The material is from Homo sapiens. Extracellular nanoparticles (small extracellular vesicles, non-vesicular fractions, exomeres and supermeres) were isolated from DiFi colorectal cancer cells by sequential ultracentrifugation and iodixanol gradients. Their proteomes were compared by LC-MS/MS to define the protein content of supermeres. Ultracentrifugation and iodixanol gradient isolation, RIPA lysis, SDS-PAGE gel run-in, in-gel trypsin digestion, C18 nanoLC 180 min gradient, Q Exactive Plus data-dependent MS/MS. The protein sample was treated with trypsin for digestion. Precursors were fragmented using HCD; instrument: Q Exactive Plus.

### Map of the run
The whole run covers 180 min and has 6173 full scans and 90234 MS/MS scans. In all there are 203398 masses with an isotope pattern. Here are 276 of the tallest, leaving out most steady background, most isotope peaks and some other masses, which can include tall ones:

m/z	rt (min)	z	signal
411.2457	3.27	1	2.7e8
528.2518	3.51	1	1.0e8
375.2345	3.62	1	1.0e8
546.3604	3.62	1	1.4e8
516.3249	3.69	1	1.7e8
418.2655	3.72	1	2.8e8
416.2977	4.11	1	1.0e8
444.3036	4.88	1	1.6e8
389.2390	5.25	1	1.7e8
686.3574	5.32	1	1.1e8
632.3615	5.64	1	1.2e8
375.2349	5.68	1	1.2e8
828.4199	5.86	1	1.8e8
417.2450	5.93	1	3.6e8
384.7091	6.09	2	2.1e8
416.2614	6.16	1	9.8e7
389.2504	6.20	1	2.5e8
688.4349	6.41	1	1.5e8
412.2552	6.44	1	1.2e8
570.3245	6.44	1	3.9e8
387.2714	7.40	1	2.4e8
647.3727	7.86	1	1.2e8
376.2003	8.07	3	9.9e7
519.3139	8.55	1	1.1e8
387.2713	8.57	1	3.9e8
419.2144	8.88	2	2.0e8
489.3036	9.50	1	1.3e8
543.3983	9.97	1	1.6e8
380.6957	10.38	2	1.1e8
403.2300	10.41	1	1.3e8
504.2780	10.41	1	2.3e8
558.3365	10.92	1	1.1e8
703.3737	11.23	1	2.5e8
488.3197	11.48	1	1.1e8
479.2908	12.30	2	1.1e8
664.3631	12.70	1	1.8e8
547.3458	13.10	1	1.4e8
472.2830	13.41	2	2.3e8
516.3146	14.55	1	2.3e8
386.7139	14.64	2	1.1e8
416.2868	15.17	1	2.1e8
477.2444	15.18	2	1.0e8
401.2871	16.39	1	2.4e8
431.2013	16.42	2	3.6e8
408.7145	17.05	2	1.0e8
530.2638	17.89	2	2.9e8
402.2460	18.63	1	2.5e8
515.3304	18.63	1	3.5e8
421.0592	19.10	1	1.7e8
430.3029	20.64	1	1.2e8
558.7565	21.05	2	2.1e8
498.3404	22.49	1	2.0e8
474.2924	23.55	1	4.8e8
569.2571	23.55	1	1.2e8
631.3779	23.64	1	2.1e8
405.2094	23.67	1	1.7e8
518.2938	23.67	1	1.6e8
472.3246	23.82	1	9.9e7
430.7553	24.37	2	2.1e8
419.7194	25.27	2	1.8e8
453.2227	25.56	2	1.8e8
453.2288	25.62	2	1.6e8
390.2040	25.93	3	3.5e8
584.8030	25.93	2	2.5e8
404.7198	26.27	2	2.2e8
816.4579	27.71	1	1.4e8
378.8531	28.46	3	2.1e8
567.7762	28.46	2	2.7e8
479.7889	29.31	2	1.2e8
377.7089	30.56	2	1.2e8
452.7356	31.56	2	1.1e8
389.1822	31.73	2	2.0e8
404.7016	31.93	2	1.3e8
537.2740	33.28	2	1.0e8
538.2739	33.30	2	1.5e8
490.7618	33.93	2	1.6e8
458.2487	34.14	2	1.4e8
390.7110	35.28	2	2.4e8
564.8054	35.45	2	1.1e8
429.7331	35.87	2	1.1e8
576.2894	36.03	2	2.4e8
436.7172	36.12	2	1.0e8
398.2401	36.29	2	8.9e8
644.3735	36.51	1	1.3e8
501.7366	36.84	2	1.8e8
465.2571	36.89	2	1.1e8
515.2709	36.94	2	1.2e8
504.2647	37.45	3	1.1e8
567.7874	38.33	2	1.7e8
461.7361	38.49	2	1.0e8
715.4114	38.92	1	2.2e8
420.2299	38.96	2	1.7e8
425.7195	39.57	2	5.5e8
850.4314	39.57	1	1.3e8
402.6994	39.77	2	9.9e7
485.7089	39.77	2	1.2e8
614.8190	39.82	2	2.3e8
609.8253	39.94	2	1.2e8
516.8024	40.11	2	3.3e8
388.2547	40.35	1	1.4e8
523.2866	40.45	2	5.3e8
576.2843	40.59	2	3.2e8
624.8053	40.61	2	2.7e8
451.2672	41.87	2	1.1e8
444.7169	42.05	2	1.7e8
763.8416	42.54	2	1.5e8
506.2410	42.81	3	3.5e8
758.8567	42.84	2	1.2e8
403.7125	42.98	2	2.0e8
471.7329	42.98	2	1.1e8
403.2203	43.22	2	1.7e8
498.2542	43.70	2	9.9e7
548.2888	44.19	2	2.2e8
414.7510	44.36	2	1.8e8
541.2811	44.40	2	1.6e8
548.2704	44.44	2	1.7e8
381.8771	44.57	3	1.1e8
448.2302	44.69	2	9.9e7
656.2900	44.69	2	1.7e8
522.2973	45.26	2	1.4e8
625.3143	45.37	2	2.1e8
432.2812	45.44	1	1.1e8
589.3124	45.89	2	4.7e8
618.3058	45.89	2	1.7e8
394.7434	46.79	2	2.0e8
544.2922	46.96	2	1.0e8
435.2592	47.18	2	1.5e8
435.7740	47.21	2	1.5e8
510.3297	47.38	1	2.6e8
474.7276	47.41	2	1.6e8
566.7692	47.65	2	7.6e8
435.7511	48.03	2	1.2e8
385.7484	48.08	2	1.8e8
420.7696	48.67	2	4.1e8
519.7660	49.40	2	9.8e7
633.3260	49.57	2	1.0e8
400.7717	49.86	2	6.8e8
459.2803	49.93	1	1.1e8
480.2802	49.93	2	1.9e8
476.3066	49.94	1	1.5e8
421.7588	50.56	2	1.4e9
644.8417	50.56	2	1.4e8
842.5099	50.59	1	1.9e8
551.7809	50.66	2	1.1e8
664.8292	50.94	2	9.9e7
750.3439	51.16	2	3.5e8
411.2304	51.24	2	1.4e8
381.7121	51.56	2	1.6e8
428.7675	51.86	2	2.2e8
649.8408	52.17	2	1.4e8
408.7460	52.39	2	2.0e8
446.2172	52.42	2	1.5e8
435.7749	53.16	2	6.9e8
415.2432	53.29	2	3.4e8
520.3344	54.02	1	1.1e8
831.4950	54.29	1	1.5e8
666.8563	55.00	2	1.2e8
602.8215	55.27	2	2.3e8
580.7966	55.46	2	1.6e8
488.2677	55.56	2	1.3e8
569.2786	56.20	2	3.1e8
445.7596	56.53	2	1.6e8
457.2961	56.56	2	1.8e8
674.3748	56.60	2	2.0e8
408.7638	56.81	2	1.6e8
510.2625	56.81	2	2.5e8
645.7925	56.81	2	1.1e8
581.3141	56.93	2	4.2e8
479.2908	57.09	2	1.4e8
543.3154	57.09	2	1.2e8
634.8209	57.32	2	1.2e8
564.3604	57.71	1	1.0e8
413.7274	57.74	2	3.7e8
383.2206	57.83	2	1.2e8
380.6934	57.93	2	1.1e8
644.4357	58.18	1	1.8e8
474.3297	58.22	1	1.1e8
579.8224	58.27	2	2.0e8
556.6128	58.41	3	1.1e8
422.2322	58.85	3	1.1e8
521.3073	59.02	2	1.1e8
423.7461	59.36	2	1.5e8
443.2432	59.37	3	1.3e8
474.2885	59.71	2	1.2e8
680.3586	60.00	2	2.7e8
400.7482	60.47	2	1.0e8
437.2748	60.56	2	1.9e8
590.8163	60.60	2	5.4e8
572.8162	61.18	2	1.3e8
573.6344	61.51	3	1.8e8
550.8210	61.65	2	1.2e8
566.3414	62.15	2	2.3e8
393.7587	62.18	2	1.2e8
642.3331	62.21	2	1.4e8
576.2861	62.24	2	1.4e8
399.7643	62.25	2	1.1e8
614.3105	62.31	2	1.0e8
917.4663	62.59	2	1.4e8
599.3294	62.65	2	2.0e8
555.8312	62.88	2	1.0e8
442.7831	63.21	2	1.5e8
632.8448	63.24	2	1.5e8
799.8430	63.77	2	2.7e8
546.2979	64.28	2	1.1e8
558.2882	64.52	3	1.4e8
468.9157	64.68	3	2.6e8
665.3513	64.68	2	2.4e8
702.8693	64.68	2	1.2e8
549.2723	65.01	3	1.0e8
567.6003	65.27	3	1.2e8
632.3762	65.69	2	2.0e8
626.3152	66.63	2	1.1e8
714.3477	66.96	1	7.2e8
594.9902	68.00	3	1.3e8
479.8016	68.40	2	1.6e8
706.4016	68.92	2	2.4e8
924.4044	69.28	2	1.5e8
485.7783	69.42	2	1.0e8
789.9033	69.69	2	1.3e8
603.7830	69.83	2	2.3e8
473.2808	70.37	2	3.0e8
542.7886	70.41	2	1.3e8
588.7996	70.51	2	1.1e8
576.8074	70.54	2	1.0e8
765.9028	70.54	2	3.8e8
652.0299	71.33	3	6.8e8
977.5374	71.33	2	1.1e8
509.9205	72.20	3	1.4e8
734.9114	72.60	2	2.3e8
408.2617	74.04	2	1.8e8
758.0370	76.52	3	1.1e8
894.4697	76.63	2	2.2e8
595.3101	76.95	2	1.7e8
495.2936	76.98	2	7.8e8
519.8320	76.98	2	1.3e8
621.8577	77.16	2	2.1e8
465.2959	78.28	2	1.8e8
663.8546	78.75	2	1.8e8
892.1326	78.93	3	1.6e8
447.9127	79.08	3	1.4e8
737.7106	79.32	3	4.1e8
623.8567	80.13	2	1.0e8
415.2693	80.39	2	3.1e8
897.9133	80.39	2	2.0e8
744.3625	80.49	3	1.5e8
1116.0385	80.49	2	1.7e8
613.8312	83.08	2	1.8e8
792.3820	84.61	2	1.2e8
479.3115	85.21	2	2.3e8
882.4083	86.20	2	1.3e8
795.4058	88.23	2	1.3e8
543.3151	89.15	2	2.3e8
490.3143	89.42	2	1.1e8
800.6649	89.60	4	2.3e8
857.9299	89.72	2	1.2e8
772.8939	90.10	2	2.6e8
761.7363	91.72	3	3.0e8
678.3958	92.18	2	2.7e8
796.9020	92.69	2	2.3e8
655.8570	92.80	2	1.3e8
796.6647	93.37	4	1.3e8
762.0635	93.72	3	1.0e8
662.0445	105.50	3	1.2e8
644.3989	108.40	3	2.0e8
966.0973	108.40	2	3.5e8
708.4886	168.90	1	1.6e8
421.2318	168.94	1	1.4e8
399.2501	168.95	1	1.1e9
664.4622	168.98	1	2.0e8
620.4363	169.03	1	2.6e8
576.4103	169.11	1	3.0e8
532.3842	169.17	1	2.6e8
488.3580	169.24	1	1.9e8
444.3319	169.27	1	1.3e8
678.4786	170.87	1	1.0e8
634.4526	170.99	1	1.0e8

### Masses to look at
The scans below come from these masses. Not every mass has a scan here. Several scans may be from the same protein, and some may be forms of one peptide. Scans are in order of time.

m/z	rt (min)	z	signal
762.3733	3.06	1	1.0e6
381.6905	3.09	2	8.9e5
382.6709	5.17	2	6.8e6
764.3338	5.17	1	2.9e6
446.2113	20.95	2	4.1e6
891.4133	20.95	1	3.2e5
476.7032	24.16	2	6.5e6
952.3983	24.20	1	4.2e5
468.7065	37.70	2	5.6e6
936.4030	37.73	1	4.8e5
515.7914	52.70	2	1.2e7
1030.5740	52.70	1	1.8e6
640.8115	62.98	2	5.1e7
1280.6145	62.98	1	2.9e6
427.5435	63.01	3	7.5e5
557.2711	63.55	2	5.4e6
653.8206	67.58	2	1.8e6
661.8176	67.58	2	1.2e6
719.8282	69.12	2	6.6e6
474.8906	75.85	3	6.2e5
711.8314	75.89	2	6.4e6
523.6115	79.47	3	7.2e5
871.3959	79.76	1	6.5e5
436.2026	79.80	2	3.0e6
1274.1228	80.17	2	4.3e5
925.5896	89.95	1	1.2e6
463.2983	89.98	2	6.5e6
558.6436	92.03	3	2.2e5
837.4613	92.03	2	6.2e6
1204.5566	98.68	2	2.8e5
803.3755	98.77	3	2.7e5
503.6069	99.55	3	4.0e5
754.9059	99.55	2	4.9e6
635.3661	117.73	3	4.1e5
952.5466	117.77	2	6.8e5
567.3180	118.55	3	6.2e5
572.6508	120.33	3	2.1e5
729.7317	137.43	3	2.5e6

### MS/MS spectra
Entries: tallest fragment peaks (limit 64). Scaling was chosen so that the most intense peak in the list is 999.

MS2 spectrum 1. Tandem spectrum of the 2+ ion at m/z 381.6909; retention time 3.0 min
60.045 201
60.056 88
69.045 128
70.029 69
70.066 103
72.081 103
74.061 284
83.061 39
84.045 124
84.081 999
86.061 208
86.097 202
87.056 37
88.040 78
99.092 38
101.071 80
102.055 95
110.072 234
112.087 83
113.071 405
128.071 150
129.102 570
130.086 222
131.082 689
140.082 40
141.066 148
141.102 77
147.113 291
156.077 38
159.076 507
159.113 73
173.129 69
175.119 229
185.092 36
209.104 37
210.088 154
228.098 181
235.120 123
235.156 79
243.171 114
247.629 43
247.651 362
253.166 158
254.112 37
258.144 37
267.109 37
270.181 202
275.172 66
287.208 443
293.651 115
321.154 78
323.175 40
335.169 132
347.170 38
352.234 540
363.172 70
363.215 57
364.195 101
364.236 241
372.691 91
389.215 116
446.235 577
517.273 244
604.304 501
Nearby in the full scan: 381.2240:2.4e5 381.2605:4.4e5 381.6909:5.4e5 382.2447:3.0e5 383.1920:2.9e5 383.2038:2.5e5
Putative IDs: {"GTSAGGGQK": "firm, 99%"}
Protein: Procollagen-lysine,2-oxoglutarate 5-dioxygenase 1 (PLOD1, Q02809)
Fragment matches: Imm-K-NH3 (84.081); a_2 (131.082); y_5 (446.235); y_1-H2O (129.102); b_2 (159.076); y_7 (604.304); y_1 (147.113); Imm-T (74.061); y_6 (517.273); y_1-NH3 (130.086); Imm-S (60.045); b_3-H2O (228.098); b_2-H2O (141.066); Imm-Q-NH3 (84.045); y_4 (389.215); y_7-H2O²⁺ (293.651); Imm-Q (101.071); y_2 (275.172); y_2-NH3 (258.144)

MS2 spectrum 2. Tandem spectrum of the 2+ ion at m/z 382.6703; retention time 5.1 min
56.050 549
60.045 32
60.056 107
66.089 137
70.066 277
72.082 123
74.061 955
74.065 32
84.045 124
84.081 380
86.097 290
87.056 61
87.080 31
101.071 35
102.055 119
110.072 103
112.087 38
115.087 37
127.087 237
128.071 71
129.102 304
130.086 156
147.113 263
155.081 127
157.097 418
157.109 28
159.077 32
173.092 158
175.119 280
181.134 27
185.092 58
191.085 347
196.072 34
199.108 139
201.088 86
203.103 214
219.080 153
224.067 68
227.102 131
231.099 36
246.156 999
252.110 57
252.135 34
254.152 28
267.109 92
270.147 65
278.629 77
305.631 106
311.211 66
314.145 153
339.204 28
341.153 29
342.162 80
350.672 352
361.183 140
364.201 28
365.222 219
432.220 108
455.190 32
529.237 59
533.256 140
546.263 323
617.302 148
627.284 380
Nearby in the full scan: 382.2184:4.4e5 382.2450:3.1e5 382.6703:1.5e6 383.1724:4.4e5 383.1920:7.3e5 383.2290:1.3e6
Putative IDs: {"M(ox)ANADAR": "firm, 99%"}
Protein: Procollagen-lysine,2-oxoglutarate 5-dioxygenase 1 (PLOD1, Q02809)
Fragment matches: y_2 (246.156); precursor-CH4SO²⁺ (350.672); a_2 (191.085); y_5 (546.263); y_1 (175.119); b_2 (219.080); y_6 (617.302); y_3 (361.183); b_2-CH4SO (155.081); y_4 (432.220); Imm-N (87.056); y_5-NH3 (529.237); Imm-R-NH3 (112.087); b_5-CH4SO (455.190); y_1-H2O (157.109)

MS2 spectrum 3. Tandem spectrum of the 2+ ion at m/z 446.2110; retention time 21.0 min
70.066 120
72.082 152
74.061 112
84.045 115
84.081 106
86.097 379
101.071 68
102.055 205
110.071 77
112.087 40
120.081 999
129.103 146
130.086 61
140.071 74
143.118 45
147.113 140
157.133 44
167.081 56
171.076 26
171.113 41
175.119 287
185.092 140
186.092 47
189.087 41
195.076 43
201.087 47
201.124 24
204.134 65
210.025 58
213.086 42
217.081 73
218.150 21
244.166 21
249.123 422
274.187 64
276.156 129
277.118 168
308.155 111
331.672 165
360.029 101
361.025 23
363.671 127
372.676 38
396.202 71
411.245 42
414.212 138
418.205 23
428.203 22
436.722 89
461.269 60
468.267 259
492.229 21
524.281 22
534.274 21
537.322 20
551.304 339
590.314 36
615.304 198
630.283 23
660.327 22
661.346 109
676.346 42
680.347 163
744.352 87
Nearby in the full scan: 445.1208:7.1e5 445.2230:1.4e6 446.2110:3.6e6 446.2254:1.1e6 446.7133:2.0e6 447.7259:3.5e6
Putative IDs: {"FEM(ox)GHVR": "firm, 99%"}
Protein: Procollagen-lysine,2-oxoglutarate 5-dioxygenase 1 (PLOD1, Q02809)
Fragment matches: Imm-F (120.081); a_2 (249.123); y_5-CH4SO (551.304); y_1 (175.119); y_4 (468.267); Imm-E (102.055); y_5 (615.304); b_2 (277.118); y_6-CH4SO (680.347); Imm-V (72.082); precursor-CH4SO²⁺ (414.212); y_5-CH4SO²⁺ (276.156); y_6-H2O²⁺ (363.671); Imm-E-H2O (84.045); y_5²⁺ (308.155); y_6 (744.352); Imm-H (110.071); y_2 (274.187); y_3 (411.245); Imm-R-NH3 (112.087); y_6²⁺ (372.676)

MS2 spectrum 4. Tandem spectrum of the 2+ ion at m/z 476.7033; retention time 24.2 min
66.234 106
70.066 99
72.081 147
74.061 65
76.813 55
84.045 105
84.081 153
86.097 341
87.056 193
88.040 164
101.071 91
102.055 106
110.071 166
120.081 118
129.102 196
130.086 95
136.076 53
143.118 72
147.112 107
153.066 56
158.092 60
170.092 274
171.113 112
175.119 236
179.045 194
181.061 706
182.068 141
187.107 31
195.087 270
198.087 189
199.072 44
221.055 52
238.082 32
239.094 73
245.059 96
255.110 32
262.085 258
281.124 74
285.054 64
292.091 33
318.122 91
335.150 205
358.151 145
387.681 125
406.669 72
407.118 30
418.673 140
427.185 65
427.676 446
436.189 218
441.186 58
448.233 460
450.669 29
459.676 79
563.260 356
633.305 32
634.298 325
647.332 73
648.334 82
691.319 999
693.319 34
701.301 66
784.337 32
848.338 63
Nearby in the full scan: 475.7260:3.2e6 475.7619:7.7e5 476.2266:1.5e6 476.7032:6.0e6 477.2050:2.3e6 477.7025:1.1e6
Putative IDs: {"NM(ox)GADLC(cam)R": "firm, 99%"}
Protein: Procollagen-lysine,2-oxoglutarate 5-dioxygenase 1 (PLOD1, Q02809)
Fragment matches: y_6 (691.319); y_3 (448.233); y_4 (563.260); Imm-L/I (86.097); y_5 (634.298); b_2 (262.085); y_1 (175.119); y_2 (335.150); a_1 (87.056); b_2-CH4SO (198.087); Imm-D (88.040); b_2-NH3 (245.059); y_2-NH3 (318.122); y_1-NH3 (158.092); b_3-CH4SO (255.110)

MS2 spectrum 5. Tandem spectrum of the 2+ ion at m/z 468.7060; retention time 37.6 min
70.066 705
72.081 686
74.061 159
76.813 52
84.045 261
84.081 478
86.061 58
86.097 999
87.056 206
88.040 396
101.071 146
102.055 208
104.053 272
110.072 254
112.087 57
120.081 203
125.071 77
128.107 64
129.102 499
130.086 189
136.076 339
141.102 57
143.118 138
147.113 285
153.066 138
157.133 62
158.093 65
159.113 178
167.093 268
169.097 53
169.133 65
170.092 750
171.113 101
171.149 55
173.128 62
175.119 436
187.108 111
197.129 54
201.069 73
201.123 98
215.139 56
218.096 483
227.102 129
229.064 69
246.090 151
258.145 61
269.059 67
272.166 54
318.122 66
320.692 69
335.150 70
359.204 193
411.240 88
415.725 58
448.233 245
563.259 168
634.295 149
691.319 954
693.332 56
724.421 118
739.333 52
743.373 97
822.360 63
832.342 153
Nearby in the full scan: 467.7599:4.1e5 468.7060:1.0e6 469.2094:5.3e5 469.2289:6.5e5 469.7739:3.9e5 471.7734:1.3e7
Against scan 4, this peptide measures about 15.99 Da lighter. Shared peaks include that scan's y_1, y_2, y_3, y_4, y_5 and y_6. Shifted by that mass: that scan's b_2 to 246.090.
Putative IDs: {"NMGADLC(cam)R": "firm, 99%"}
Protein: Procollagen-lysine,2-oxoglutarate 5-dioxygenase 1 (PLOD1, Q02809)
Fragment matches: Imm-L/I (86.097); y_6 (691.319); a_2 (218.096); y_1 (175.119); Imm-D (88.040); Imm-M (104.053); y_3 (448.233); a_1 (87.056); y_4 (563.259); b_2 (246.090); y_5 (634.295); y_2 (335.150); b_2-NH3 (229.064); y_2-NH3 (318.122); y_1-NH3 (158.093); y_7 (822.360); Imm-R-NH3 (112.087)

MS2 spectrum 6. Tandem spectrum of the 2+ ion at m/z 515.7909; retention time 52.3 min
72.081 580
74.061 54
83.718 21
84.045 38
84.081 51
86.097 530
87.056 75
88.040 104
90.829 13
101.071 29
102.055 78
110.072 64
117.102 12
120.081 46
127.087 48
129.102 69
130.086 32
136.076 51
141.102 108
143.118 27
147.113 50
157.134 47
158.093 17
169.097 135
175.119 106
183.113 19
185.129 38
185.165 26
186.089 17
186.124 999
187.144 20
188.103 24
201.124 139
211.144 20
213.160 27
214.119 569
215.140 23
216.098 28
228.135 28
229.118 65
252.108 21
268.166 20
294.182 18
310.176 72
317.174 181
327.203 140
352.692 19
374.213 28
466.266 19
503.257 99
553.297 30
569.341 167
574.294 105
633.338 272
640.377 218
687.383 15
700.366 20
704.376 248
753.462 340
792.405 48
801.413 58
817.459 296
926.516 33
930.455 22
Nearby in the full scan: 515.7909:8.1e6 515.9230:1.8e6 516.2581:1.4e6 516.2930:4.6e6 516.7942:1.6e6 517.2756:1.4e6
Putative IDs: {"NVIAPLM(ox)TR": "firm, 99%"}
Protein: Procollagen-lysine,2-oxoglutarate 5-dioxygenase 1 (PLOD1, Q02809)
Fragment matches: a_2 (186.124); Imm-V (72.081); b_2 (214.119); Imm-L/I (86.097); y_7-CH4SO (753.462); y_7 (817.459); y_5 (633.338); y_6 (704.376); y_6-CH4SO (640.377); y_5²⁺ (317.174); y_5-CH4SO (569.341); b_3 (327.203); AP internal (169.097); AP-CO internal (141.102); y_1 (175.119); a_1 (87.056); b_3-NH3 (310.176); Imm-T (74.061); IA-CO internal (157.134); IA internal (185.129); VI internal (213.160); VI-CO internal (185.165); PL internal (211.144); y_6²⁺ (352.692); y_1-NH3 (158.093)

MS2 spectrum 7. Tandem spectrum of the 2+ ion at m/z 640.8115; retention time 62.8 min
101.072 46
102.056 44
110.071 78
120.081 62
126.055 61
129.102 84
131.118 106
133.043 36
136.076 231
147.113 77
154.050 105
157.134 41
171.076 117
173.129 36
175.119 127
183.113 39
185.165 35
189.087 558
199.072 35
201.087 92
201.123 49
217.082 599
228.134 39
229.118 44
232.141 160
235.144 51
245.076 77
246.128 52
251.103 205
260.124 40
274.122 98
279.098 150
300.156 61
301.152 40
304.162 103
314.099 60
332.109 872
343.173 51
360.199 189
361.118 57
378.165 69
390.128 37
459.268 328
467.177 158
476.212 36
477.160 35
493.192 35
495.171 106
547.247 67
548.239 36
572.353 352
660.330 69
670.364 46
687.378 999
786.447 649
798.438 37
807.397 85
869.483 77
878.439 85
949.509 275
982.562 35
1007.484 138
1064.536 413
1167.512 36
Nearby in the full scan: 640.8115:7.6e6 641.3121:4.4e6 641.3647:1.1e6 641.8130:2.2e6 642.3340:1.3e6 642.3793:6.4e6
Putative IDs: {"SEDYVDIVQGR": "firm, 99%"}
Protein: Procollagen-lysine,2-oxoglutarate 5-dioxygenase 1 (PLOD1, Q02809)
Fragment matches: y_6 (687.378); b_3 (332.109); y_7 (786.447); b_2 (217.082); a_2 (189.087); y_9 (1064.536); y_5 (572.353); y_4 (459.268); y_8 (949.509); Imm-Y (136.076); DY-CO internal (251.103); y_3 (360.199); y_2 (232.141); a_4 (467.177); DY internal (279.098); y_1 (175.119); b_4 (495.171); ED internal (245.076); DYV internal (378.165); b_3-H2O (314.099); y_3-NH3 (343.173); DI-CO internal (201.123); Imm-Q (101.072); DI internal (229.118); Imm-E (102.056); VQ internal (228.134); b_2-H2O (199.072); DYVD internal (493.192); b_4-H2O (477.160)

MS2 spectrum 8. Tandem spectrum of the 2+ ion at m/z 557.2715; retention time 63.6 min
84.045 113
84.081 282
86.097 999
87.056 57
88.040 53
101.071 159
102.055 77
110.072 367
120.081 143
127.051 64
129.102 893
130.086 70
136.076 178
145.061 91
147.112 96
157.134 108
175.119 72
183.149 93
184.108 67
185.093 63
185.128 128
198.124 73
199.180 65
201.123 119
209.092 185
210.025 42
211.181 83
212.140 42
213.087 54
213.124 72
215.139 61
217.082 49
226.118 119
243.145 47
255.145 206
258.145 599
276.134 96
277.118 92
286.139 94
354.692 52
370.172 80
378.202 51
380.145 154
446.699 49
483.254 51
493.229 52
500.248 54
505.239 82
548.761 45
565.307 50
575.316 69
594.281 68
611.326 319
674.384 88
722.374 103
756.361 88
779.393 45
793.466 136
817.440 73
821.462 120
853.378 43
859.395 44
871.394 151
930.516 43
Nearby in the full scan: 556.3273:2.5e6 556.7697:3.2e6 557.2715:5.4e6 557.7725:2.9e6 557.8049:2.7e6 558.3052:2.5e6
Putative IDs: {"NKDSWLDHV": "firm, 99%"}
Protein: Beta-galactosidase (GLB1, P16278)
Fragment matches: Imm-L/I (86.097); Imm-H (110.072); Imm-K-NH3 (84.081); y_2 (255.145); y_7 (871.394); b_2-NH3 (226.118); y_6 (756.361); y_3 (370.172); a_1 (87.056); y_8²⁺ (500.248); Imm-D (88.040); y_4 (483.254); b_2 (243.145); precursor-NH3²⁺ (548.761); b_7 (859.395); y_7-H2O (853.378)

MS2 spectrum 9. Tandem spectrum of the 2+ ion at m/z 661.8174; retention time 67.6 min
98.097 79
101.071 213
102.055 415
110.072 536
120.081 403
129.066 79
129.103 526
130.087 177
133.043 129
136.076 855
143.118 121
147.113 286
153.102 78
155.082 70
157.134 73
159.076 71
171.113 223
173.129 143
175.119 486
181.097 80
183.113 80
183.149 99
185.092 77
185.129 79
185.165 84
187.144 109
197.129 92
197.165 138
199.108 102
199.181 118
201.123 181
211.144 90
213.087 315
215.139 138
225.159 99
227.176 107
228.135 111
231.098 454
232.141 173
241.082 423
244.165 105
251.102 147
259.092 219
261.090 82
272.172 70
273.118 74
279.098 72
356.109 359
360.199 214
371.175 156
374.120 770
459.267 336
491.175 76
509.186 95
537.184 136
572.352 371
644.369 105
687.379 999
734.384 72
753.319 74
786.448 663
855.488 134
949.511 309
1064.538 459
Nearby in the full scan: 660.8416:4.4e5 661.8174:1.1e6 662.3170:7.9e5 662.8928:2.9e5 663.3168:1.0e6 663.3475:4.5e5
Relative to scan 7, this peptide measures about 42.01 Da heavier. The peaks in common include scan 7's y_2, y_3, y_4, y_5, y_6, y_7, y_8 and y_9. Moved by the same mass: scan 7's b_2 to 259.092, b_3 to 374.120, b_4 to 537.184.
Putative IDs: {"(ac)-SEDYVDIVQGR": "good, 85%"}
Protein: Procollagen-lysine,2-oxoglutarate 5-dioxygenase 1 (PLOD1, Q02809)
Fragment matches: y_6 (687.379); Imm-Y (136.076); b_3 (374.120); y_7 (786.448); y_1 (175.119); y_9 (1064.538); a_2 (231.098); b_2-H2O (241.082); a_1 (102.055); y_5 (572.352); b_3-H2O (356.109); y_4 (459.267); y_8 (949.511); b_2 (259.092); y_3 (360.199); Imm-Q (101.071); y_2 (232.141); DY-CO internal (251.102); b_4 (537.184); VQ internal (228.135); a_4 (509.186); DY internal (279.098)

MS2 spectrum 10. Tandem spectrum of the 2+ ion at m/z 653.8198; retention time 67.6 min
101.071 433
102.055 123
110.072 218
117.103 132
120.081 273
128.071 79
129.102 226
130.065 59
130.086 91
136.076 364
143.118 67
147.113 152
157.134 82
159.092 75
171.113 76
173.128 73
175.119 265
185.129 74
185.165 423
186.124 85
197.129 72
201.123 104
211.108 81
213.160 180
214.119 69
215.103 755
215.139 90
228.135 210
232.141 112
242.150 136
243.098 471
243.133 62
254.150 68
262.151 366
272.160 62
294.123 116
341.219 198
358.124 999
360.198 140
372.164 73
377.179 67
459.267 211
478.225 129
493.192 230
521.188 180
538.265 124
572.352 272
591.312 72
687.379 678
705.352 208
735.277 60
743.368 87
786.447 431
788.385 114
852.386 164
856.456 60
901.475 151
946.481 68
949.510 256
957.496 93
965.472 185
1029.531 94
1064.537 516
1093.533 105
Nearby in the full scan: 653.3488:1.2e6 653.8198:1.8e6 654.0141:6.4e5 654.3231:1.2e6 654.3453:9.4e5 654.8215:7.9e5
Compared with scan 7, this peptide measures about 26.02 Da heavier. Recurring here: that scan's y_2, y_3, y_4, y_5, y_6, y_7, y_8 and y_9. Moved by the same mass: that scan's b_2 to 243.098, b_3 to 358.124, b_4 to 521.188.
Putative IDs: {"(+26)-SEDYVDIVQGR": "fair, 80%"}
Protein: Procollagen-lysine,2-oxoglutarate 5-dioxygenase 1 (PLOD1, Q02809), if the peptide is right
Fragment matches: b_3 (358.124); a_2 (215.103); y_6 (687.379); y_9 (1064.537); b_2 (243.098); Imm-Q (101.071); y_7 (786.447); IV-CO internal (185.165); Imm-Y (136.076); y_5 (572.352); y_1 (175.119); y_8 (949.510); a_4 (493.192); y_4 (459.267); VQ internal (228.135); IVQ internal (341.219); b_4 (521.188); IV internal (213.160); y_3 (360.198); Imm-E (102.055); y_2 (232.141); b_6 (735.277)

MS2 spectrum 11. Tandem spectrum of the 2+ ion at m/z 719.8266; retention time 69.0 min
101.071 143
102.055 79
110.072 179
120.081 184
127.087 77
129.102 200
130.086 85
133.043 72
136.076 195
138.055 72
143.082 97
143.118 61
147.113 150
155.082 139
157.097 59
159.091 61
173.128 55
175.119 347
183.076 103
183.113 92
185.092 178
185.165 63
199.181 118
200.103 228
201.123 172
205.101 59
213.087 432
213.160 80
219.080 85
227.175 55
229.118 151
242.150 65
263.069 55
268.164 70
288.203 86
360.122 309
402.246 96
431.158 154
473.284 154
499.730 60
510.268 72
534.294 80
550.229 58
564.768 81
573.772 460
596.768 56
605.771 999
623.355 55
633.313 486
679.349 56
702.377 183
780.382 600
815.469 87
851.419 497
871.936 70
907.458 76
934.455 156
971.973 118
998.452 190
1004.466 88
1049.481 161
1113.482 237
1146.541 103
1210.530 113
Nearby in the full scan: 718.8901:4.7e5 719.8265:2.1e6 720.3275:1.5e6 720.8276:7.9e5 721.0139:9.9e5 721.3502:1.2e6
Putative IDs: {"LDPDM(ox)AFC(cam)ANIR": "firm, 99%"}
Protein: Procollagen-lysine,2-oxoglutarate 5-dioxygenase 1 (PLOD1, Q02809)
Fragment matches: y_10²⁺ (605.771); y_6 (780.382); y_7 (851.419); y_5 (633.313); y_10-CH4SO²⁺ (573.772); DP internal (213.087); y_1 (175.119); PDM(ox) internal (360.122); y_9 (1113.482); y_8 (998.452); Imm-F (120.081); DP-CO internal (185.092); a_2 (201.123); y_9-CH4SO (1049.481); y_8-CH4SO (934.455); PDM(ox)A internal (431.158); y_4 (473.284); b_2 (229.118); y_10 (1210.530); y_10-CH4SO (1146.541); y_3 (402.246); y_2 (288.203); M(ox)A internal (219.080); Imm-C(cam) (133.043); y_8²⁺ (499.730); y_10-H2O²⁺ (596.768); DM(ox) internal (263.069)

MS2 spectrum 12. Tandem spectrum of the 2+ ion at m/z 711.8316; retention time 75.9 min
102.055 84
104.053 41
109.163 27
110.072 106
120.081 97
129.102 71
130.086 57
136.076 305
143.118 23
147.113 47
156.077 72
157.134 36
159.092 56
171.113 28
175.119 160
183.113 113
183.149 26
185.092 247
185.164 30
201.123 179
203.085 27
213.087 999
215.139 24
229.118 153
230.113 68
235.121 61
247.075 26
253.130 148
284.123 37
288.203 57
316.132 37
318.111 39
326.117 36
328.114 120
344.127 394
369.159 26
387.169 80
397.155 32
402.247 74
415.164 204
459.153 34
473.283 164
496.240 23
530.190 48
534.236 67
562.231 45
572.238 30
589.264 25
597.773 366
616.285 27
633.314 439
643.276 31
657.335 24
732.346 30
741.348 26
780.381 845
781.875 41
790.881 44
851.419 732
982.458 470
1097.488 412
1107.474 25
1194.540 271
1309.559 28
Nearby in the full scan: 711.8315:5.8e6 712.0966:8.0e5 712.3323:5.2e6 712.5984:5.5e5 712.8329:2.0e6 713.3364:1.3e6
Against scan 11, the neutral mass is about 15.99 Da lighter. The peaks in common include that scan's b_2, y_1, y_2, y_3, y_4, y_5, y_6 and y_7. Shifted by that mass, divided by the ion's charge: scan 11's y_8 to 982.458, y_9 to 1097.488, y_10 to 1194.540, y_10²⁺ to 597.773.
Putative IDs: {"LDPDMAFC(cam)ANIR": "firm, 99%"}
Protein: Procollagen-lysine,2-oxoglutarate 5-dioxygenase 1 (PLOD1, Q02809)
Fragment matches: DP internal (213.087); y_6 (780.381); y_7 (851.419); y_8 (982.458); y_5 (633.314); y_9 (1097.488); PDM internal (344.127); y_10²⁺ (597.773); y_10 (1194.540); DP-CO internal (185.092); PDMA internal (415.164); a_2 (201.123); y_4 (473.283); y_1 (175.119); b_2 (229.118); DPD internal (328.114); Imm-F (120.081); y_3 (402.247); y_2 (288.203); PDMAF internal (562.231); Imm-M (104.053); DMA internal (318.111); DPDM internal (459.153); b_6 (643.276); b_5 (572.238); y_11 (1309.559); MA internal (203.085); y_5-NH3 (616.285); DM internal (247.075); y_10-NH3²⁺ (589.264)

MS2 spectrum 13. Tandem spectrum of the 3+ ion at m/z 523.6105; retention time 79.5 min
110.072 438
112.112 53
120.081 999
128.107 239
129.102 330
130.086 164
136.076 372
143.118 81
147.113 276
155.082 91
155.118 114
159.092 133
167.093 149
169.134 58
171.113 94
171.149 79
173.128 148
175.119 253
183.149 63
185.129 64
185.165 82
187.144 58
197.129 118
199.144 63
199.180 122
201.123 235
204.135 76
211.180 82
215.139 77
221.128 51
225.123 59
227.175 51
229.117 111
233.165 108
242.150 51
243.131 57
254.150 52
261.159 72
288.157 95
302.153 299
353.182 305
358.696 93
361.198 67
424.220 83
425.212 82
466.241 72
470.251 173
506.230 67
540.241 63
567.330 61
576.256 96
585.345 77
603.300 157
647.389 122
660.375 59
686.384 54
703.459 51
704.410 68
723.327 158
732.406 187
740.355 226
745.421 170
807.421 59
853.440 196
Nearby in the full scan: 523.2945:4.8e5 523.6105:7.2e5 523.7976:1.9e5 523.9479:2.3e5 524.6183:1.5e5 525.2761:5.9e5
Putative IDs: {"H(cam)TLGHLLSLDSYR": "tentative, 40%", "(cam)-HTLGHLLSLDSYR": "speculative, 25%", "HTLGH(cam)LLSLDSYR": "speculative, 5%"}
Protein: Procollagen-lysine,2-oxoglutarate 5-dioxygenase 1 (PLOD1, Q02809), if the peptide is right
Fragment matches for the leading candidate: Imm-H (110.072); Imm-Y (136.076); b_5²⁺ (302.153); y_1 (175.119); y_6 (740.355); y_7 (853.440); y_6-NH3 (723.327); b_5 (603.300); a_1 (167.093); b_6²⁺ (358.696); y_3 (425.212); b_4 (466.241); y_4 (540.241)

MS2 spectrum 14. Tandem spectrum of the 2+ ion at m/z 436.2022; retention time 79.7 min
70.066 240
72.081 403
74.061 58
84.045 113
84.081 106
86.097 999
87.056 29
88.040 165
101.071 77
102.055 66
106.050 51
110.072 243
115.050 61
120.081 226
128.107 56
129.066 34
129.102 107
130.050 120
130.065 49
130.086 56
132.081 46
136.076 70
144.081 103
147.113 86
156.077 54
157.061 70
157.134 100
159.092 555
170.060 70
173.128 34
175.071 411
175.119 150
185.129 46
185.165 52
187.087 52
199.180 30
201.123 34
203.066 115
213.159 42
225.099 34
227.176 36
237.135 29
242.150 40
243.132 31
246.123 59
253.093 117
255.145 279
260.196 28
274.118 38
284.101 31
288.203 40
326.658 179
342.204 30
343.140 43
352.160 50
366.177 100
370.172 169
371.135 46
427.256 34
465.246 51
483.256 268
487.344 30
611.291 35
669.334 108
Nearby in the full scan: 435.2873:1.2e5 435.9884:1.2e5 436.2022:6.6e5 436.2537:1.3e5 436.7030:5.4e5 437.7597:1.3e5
Relative to scan 8, this peptide measures about 242.14 Da lighter. The peaks in common include that scan's y_2, y_3 and y_4.
Putative IDs: {"DSWLDHV": "good, 95%"}
Protein: Beta-galactosidase (GLB1, P16278)
Fragment matches: Imm-L/I (86.097); Imm-W (159.092); a_2 (175.071); Imm-V (72.081); y_2 (255.145); y_4 (483.256); Imm-H (110.072); y_3 (370.172); a_1 (88.040); DH internal (253.093); b_2 (203.066); y_5 (669.334); LDH internal (366.177); SW-CO internal (246.123); y_4-H2O (465.246); y_3-H2O (352.160); b_3-H2O (371.135); SW internal (274.118); DH-CO internal (225.099); y_2-H2O (237.135)

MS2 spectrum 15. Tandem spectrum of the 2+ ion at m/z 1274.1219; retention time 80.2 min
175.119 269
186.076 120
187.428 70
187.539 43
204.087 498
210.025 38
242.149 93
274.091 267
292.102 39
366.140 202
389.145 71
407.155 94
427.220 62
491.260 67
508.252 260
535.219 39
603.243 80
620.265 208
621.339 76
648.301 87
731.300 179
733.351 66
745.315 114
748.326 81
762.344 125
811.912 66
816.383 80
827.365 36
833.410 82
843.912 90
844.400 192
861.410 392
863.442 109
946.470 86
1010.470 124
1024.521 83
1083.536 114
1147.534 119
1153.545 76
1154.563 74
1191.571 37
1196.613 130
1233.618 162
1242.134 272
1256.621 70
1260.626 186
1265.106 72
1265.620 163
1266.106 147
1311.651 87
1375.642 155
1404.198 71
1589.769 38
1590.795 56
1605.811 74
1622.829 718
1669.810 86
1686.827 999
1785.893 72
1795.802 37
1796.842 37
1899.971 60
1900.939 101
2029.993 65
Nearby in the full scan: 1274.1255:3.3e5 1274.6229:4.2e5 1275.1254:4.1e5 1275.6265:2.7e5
Putative IDs: {"IQGGYENVPTIDIHM(ox)NQIGFER": "firm, 99%"}
Protein: Procollagen-lysine,2-oxoglutarate 5-dioxygenase 1 (PLOD1, Q02809)
Fragment matches: y_14 (1686.827); y_14-CH4SO (1622.829); b_8 (861.410); y_1 (175.119); y_4 (508.252); y_10 (1260.626); precursor-NH3²⁺ (1265.620); y_11 (1375.642); y_10-CH4SO (1196.613); b_7 (762.344); y_8 (1010.470); y_9 (1147.534); b_7-NH3 (745.315); y_9-CH4SO (1083.536); y_7 (863.442); YEN internal (407.155); b_2 (242.149); y_14²⁺ (843.912); y_11-CH4SO (1311.651); b_6 (648.301); y_14-NH3 (1669.810); y_8-CH4SO (946.470); a_8 (833.410); y_5 (621.339); y_20²⁺ (1153.545); y_15 (1785.893); precursor-H2O²⁺ (1265.106); YEN-H2O internal (389.145); y_14-CH4SO²⁺ (811.912); PTID internal (427.220); y_13 (1589.769)

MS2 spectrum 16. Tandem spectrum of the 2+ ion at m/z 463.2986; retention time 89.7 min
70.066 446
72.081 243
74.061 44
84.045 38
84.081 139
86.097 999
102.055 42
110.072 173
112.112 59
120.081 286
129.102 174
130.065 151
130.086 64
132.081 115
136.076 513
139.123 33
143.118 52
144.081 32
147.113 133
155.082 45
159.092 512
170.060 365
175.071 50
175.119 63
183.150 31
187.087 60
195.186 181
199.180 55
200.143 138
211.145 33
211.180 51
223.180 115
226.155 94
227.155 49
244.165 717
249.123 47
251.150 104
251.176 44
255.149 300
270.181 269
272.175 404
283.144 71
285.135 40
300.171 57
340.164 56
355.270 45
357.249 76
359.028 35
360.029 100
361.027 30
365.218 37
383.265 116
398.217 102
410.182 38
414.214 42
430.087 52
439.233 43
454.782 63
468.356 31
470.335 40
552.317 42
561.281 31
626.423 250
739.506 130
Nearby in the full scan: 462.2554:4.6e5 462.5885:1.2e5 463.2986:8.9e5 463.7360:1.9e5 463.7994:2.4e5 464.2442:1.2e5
Putative IDs: {"WLGVLLPK": "firm, 99%"}
Protein: Beta-galactosidase (GLB1, P16278)
Fragment matches: Imm-L/I (86.097); y_2 (244.165); Imm-W (159.092); Imm-P (70.066); a_2 (272.175); LGV internal (270.181); y_6 (626.423); Imm-V (72.081); y_1-H2O (129.102); Imm-K-NH3 (84.081); y_1 (147.113); y_7 (739.506); LGVL internal (383.265); y_2-H2O (226.155); y_3 (357.249); y_1-NH3 (130.086); precursor-NH3²⁺ (454.782); b_2 (300.171); y_4-NH3²⁺ (227.155); y_4 (470.335); LP internal (211.145); LP-CO internal (183.150)

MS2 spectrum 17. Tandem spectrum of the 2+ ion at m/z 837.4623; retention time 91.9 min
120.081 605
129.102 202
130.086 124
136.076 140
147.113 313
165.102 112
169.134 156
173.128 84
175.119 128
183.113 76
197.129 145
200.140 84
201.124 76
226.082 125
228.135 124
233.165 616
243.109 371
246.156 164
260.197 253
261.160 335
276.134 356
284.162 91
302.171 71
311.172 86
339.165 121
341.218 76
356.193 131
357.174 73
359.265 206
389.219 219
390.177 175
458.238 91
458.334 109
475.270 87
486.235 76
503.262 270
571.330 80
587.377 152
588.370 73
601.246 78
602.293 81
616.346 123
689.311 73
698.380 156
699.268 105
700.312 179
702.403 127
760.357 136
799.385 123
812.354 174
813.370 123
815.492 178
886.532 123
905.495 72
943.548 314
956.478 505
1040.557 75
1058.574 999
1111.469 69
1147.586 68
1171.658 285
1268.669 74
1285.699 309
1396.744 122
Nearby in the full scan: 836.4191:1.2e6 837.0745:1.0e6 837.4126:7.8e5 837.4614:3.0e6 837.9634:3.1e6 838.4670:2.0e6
Putative IDs: {"IFQNLDGALDEVVLK": "firm, 99%"}
Protein: Procollagen-lysine,2-oxoglutarate 5-dioxygenase 1 (PLOD1, Q02809)
Fragment matches: y_10 (1058.574); a_2 (233.165); Imm-F (120.081); QN internal (243.109); FQ internal (276.134); b_2 (261.160); y_9 (943.548); y_1 (147.113); y_12 (1285.699); y_11 (1171.658); b_4 (503.262); y_2 (260.197); b_3 (389.219); y_3 (359.265); y_1-H2O (129.102); y_7 (815.492); FQN internal (390.177); y_13-H2O²⁺ (698.380); y_5 (587.377); QNL internal (356.193); y_6 (702.403); y_1-NH3 (130.086); NL internal (228.135); b_5 (616.346); y_8 (886.532); y_13-NH3 (1396.744); y_4 (458.334); a_4 (475.270); NL-CO internal (200.140); b_4-NH3 (486.235); y_10-H2O (1040.557); y_12-NH3 (1268.669); LDGA internal (357.174)

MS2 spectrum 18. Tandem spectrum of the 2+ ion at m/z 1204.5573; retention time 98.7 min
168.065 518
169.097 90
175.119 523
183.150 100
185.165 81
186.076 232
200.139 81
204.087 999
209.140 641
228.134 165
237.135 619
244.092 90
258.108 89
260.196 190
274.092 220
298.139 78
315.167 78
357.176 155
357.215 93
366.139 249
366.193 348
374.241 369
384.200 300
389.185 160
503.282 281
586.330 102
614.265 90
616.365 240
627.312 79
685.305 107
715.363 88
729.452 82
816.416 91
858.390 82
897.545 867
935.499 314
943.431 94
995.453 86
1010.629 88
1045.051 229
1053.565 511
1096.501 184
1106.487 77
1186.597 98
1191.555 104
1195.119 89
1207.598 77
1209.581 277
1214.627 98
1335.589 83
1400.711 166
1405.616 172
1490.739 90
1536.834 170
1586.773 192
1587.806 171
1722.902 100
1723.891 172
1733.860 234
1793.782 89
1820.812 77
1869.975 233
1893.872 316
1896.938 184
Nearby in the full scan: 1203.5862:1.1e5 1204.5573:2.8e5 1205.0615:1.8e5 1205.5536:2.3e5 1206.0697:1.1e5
Putative IDs: {"SC(cam)TYYFSVDADVALTEPNSLR": "good, 90%"}
Protein: Procollagen-lysine,2-oxoglutarate 5-dioxygenase 1 (PLOD1, Q02809)
Fragment matches: y_1 (175.119); y_16 (1733.860); y_15 (1586.773); y_17 (1896.938); y_13 (1400.711); y_5 (586.330); y_11 (1214.627); y_7 (816.416); y_6 (715.363)

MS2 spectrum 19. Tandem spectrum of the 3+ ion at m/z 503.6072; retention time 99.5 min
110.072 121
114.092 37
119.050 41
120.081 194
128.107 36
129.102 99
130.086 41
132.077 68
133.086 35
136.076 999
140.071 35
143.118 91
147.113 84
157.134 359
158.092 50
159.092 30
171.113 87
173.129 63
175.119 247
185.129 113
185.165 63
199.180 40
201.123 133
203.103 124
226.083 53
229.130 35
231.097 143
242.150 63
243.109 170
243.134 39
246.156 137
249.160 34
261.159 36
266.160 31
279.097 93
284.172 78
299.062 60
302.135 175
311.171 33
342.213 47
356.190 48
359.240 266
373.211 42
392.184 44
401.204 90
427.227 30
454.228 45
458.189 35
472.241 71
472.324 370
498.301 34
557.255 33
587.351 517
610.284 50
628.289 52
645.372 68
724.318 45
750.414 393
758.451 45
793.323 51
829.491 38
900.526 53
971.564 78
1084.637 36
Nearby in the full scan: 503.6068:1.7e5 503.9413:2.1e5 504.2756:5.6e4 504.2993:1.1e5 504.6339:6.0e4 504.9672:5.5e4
Putative IDs: {"TEAVASSLYDILAR": "firm, 99%"}
Protein: Beta-galactosidase (GLB1, P16278)
Fragment matches: Imm-Y (136.076); y_5 (587.351); y_6 (750.414); y_4 (472.324); y_3 (359.240); y_1 (175.119); b_3 (302.135); b_2 (231.097); y_2 (246.156); SL internal (201.123); a_2 (203.103); YD internal (279.097); AV-CO internal (143.118); b_4 (401.204); AV internal (171.113); b_5 (472.241); AVA internal (242.150); SL-CO internal (173.129); b_7-H2O (628.289); y_1-NH3 (158.092); y_3-NH3 (342.213); b_5-H2O (454.228); LYD internal (392.184); a_4 (373.211); y_2-NH3 (229.130)
Probably co-isolated: AINQIAAALFTIHK (3+, m/z 504.30): y_1 (147.113); b_2 (185.129); y_2 (284.172); b_4 (427.227); y_4 (498.301); y_5 (645.372); y_6 (758.451); y_7 (829.491); y_8 (900.526); y_9 (971.564)

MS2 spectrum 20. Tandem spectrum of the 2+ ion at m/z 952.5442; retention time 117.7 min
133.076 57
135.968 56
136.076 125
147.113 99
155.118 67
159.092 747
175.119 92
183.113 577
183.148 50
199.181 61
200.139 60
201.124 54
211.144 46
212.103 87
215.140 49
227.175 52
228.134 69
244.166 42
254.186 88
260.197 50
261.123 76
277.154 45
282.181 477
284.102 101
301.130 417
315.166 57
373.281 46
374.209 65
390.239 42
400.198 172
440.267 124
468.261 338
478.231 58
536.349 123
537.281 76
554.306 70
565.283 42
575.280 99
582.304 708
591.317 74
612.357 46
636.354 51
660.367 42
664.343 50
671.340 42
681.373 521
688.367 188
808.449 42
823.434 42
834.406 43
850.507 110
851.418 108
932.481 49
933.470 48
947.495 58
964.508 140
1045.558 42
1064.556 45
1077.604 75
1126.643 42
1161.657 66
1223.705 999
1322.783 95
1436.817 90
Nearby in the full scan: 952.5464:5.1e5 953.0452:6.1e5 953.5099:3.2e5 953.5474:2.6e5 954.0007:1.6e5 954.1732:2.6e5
Putative IDs: {"(+26)-VGVWNVPYISNIYLIK": "good, 85%"}
Protein: Procollagen-lysine,2-oxoglutarate 5-dioxygenase 1 (PLOD1, Q02809)
Fragment matches: y_10 (1223.705); Imm-W (159.092); b_5 (582.304); b_2 (183.113); b_6 (681.373); b_3 (282.181); WN internal (301.130); b_4 (468.261); PYISNI internal (688.367); VWN internal (400.198); Imm-Y (136.076); a_4 (440.267); y_4 (536.349); y_7 (850.507); y_1 (147.113); PYISN internal (575.280); y_11 (1322.783); y_12 (1436.817); a_3 (254.186); PY internal (261.123); a_5 (554.306); NI internal (228.134); a_2 (155.118); PYI internal (374.209); LI-CO internal (199.181); NI-CO internal (200.139); YISN internal (478.231); ISN internal (315.166); IS internal (201.124); LI internal (227.175); b_6-NH3 (664.343); y_2 (260.197); y_10²⁺ (612.357); y_3 (373.281); YI internal (277.154); y_9 (1126.643); IYL internal (390.239); b_5-NH3 (565.283)

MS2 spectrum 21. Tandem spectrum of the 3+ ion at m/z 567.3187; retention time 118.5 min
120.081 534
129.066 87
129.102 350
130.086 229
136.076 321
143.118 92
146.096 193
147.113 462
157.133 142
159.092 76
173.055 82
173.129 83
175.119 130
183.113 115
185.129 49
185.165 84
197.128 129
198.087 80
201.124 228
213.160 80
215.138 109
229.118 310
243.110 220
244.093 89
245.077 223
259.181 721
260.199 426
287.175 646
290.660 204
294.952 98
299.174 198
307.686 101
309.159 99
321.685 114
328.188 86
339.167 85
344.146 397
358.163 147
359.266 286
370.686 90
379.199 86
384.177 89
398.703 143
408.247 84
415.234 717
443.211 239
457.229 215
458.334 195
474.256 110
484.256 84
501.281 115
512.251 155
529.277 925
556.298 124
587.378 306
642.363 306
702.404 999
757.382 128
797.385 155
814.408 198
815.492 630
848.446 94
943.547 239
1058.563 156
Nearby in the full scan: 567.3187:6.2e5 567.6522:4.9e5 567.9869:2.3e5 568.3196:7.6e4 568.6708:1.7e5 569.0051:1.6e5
Compared with scan 17, this peptide measures about 26.02 Da heavier. Recurring here: that scan's y_1, y_2, y_3, y_4, y_5, y_6, y_7 and y_9. Moved by the same mass: scan 17's b_2 to 287.175, b_3 to 415.234, b_4 to 529.277, b_5 to 642.363.
Putative IDs: {"(+26)-IFQNLDGALDEVVLK": "fair, 80%"}
Protein: Procollagen-lysine,2-oxoglutarate 5-dioxygenase 1 (PLOD1, Q02809), if the peptide is right
Fragment matches: y_6 (702.404); b_4 (529.277); a_2 (259.181); b_3 (415.234); b_2 (287.175); y_7 (815.492); Imm-F (120.081); y_1 (147.113); y_2 (260.199); DEV internal (344.146); y_1-H2O (129.102); LD internal (229.118); b_5 (642.363); y_5 (587.378); y_3 (359.266); y_9 (943.547); DEVV internal (443.211); y_1-NH3 (130.086); LD-CO internal (201.124); DE internal (245.077); QN internal (243.110); LDEV internal (457.229); b_7 (814.408); y_4 (458.334); b_7-NH3 (797.385); b_4-NH3 (512.251); LDE internal (358.163); AL-CO internal (157.133); b_6 (757.382); a_4 (501.281); DGA internal (244.093); GA internal (129.066); EVV internal (328.188); y_7²⁺ (408.247); VL-CO internal (185.165); DG internal (173.055); VL internal (213.160); AL internal (185.129)

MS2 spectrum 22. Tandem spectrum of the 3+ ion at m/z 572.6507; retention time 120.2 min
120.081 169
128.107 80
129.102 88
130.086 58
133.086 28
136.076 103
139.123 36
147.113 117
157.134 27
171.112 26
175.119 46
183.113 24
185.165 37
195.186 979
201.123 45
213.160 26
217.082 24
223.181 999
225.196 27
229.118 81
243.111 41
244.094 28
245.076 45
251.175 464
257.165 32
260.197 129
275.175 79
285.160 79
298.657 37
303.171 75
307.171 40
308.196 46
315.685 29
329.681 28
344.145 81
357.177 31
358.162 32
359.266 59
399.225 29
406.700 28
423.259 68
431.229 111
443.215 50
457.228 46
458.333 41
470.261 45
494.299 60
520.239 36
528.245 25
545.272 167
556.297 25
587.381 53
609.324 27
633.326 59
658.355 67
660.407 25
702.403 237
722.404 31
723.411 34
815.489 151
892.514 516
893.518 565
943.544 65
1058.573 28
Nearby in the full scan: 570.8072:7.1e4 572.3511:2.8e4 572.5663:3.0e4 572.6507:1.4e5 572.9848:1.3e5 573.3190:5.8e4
Compared with scan 17, this peptide measures about 42.02 Da heavier. The peaks in common include that scan's y_2, y_3, y_4, y_5, y_6, y_7, y_9 and y_10. Moved by the same mass: that scan's b_2 to 303.171, b_3 to 431.229, b_4 to 545.272, b_5 to 658.355.
Putative IDs: {"(ac)-IFQNLDGALDEVVLK": "good, 85%"}
Protein: Procollagen-lysine,2-oxoglutarate 5-dioxygenase 1 (PLOD1, Q02809)
Fragment matches: y_6 (702.403); Imm-F (120.081); b_4 (545.272); y_7 (815.489); y_2 (260.197); y_1 (147.113); b_3 (431.229); y_1-H2O (129.102); DEV internal (344.145); a_1 (128.107); b_2-H2O (285.160); a_2 (275.175); b_2 (303.171); b_5 (658.355); y_9 (943.544); y_3 (359.266); y_1-NH3 (130.086); y_5 (587.381); DEVV internal (443.215); LDEV internal (457.228); y_4 (458.333); LDE internal (358.162); LDGA internal (357.177); DGA internal (244.094); y_10 (1058.573); b_4-NH3 (528.245)

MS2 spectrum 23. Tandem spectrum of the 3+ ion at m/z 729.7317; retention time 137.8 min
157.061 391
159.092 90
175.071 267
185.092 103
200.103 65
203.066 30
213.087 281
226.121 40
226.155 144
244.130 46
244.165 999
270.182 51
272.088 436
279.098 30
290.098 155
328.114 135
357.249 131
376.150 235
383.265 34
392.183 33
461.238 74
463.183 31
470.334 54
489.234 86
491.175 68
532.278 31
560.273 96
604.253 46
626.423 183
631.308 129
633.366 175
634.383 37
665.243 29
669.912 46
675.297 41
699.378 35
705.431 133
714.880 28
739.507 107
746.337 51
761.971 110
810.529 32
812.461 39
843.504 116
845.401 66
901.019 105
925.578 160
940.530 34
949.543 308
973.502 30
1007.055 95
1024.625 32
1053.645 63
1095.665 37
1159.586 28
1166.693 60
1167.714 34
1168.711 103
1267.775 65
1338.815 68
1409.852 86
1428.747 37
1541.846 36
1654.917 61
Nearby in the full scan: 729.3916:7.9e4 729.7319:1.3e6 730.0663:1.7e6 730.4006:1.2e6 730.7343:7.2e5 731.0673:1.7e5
Against scan 16, the neutral mass is about 1261.59 Da heavier. Recurring here: scan 16's y_2, y_3, y_4, y_6 and y_7.
Putative IDs: {"SSDPDYLAAVDKWLGVLLPK": "firm, 99%"}
Protein: Beta-galactosidase (GLB1, P16278)
Fragment matches: y_2 (244.165); b_3-H2O (272.088); b_2-H2O (157.061); y_17²⁺ (949.543); DP internal (213.087); b_2 (175.071); PDY internal (376.150); y_6 (626.423); y_17³⁺ (633.366); y_8 (925.578); b_3 (290.098); y_2-H2O (226.155); DPD internal (328.114); y_13²⁺ (705.431); y_3 (357.249); PDYLAA internal (631.308); y_15²⁺ (843.504); y_14²⁺ (761.971); y_7 (739.507); y_16²⁺ (901.019); DP-CO internal (185.092); y_10 (1168.711); PDYLA internal (560.273); y_18²⁺ (1007.055); Imm-W (159.092); PDYL internal (489.234); y_13 (1409.852); y_12 (1338.815); DPDY internal (491.175); y_11 (1267.775); y_4 (470.334); LGV internal (270.182); y_12²⁺ (669.912); DK internal (244.130); y_17-H2O²⁺ (940.530); LGVL internal (383.265); DYL internal (392.183); SD internal (203.066); DY internal (279.098); b_6 (665.243)

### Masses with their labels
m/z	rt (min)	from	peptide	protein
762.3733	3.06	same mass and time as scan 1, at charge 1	GTSAGGGQK	PLOD1
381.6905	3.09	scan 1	GTSAGGGQK	PLOD1
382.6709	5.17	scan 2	M(ox)ANADAR	PLOD1
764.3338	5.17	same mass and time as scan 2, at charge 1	M(ox)ANADAR	PLOD1
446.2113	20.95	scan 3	FEM(ox)GHVR	PLOD1
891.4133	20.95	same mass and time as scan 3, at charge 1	FEM(ox)GHVR	PLOD1
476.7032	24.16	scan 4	NM(ox)GADLC(cam)R	PLOD1
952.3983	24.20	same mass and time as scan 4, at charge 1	NM(ox)GADLC(cam)R	PLOD1
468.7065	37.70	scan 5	NMGADLC(cam)R	PLOD1
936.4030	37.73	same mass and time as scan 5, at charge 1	NMGADLC(cam)R	PLOD1
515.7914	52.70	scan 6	NVIAPLM(ox)TR	PLOD1
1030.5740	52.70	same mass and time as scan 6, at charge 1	NVIAPLM(ox)TR	PLOD1
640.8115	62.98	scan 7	SEDYVDIVQGR	PLOD1
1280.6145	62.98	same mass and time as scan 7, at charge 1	SEDYVDIVQGR	PLOD1
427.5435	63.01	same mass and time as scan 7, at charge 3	SEDYVDIVQGR	PLOD1
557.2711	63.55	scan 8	NKDSWLDHV	GLB1
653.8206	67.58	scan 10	(+26)-SEDYVDIVQGR (uncertain)	PLOD1, if the peptide is right
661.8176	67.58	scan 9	(ac)-SEDYVDIVQGR	PLOD1
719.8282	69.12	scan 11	LDPDM(ox)AFC(cam)ANIR	PLOD1
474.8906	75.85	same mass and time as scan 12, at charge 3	LDPDMAFC(cam)ANIR	PLOD1
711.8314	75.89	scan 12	LDPDMAFC(cam)ANIR	PLOD1
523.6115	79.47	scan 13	H(cam)TLGHLLSLDSYR (only a guess)	PLOD1, if the peptide is right
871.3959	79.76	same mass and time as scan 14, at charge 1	DSWLDHV	GLB1
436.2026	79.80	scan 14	DSWLDHV	GLB1
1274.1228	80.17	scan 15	IQGGYENVPTIDIHM(ox)NQIGFER	PLOD1
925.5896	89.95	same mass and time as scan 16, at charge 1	WLGVLLPK	GLB1
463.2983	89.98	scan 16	WLGVLLPK	GLB1
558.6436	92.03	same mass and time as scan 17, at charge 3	IFQNLDGALDEVVLK	PLOD1
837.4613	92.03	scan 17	IFQNLDGALDEVVLK	PLOD1
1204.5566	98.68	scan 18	SC(cam)TYYFSVDADVALTEPNSLR	PLOD1
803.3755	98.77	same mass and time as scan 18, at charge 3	SC(cam)TYYFSVDADVALTEPNSLR	PLOD1
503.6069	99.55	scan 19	TEAVASSLYDILAR	GLB1
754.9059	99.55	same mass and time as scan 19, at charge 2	TEAVASSLYDILAR	GLB1
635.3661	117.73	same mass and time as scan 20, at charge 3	(+26)-VGVWNVPYISNIYLIK	PLOD1
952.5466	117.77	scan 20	(+26)-VGVWNVPYISNIYLIK	PLOD1
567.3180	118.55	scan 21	(+26)-IFQNLDGALDEVVLK (uncertain)	PLOD1, if the peptide is right
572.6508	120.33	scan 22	(ac)-IFQNLDGALDEVVLK	PLOD1
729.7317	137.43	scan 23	SSDPDYLAAVDKWLGVLLPK	GLB1

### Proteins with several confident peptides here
- Scans 1, 2, 3, 4, 5, 6, 7, 9, 11, 12, 15, 17, 18, 20 and 22: 11 peptides of Procollagen-lysine,2-oxoglutarate 5-dioxygenase 1 (PLOD1, Q02809). These scans cover residues 69-77, 206-227, 356-370, 374-394, 402-410, 431-441, 443-458, 477-488 and 589-610 of its 727 residues. Scans 10, 13 and 21 may belong here too.
- Scans 8, 14, 16, 19 and 23: 5 peptides of Beta-galactosidase (GLB1, P16278). These scans cover residues 149-168, 286-299 and 669-677 of its 677 residues.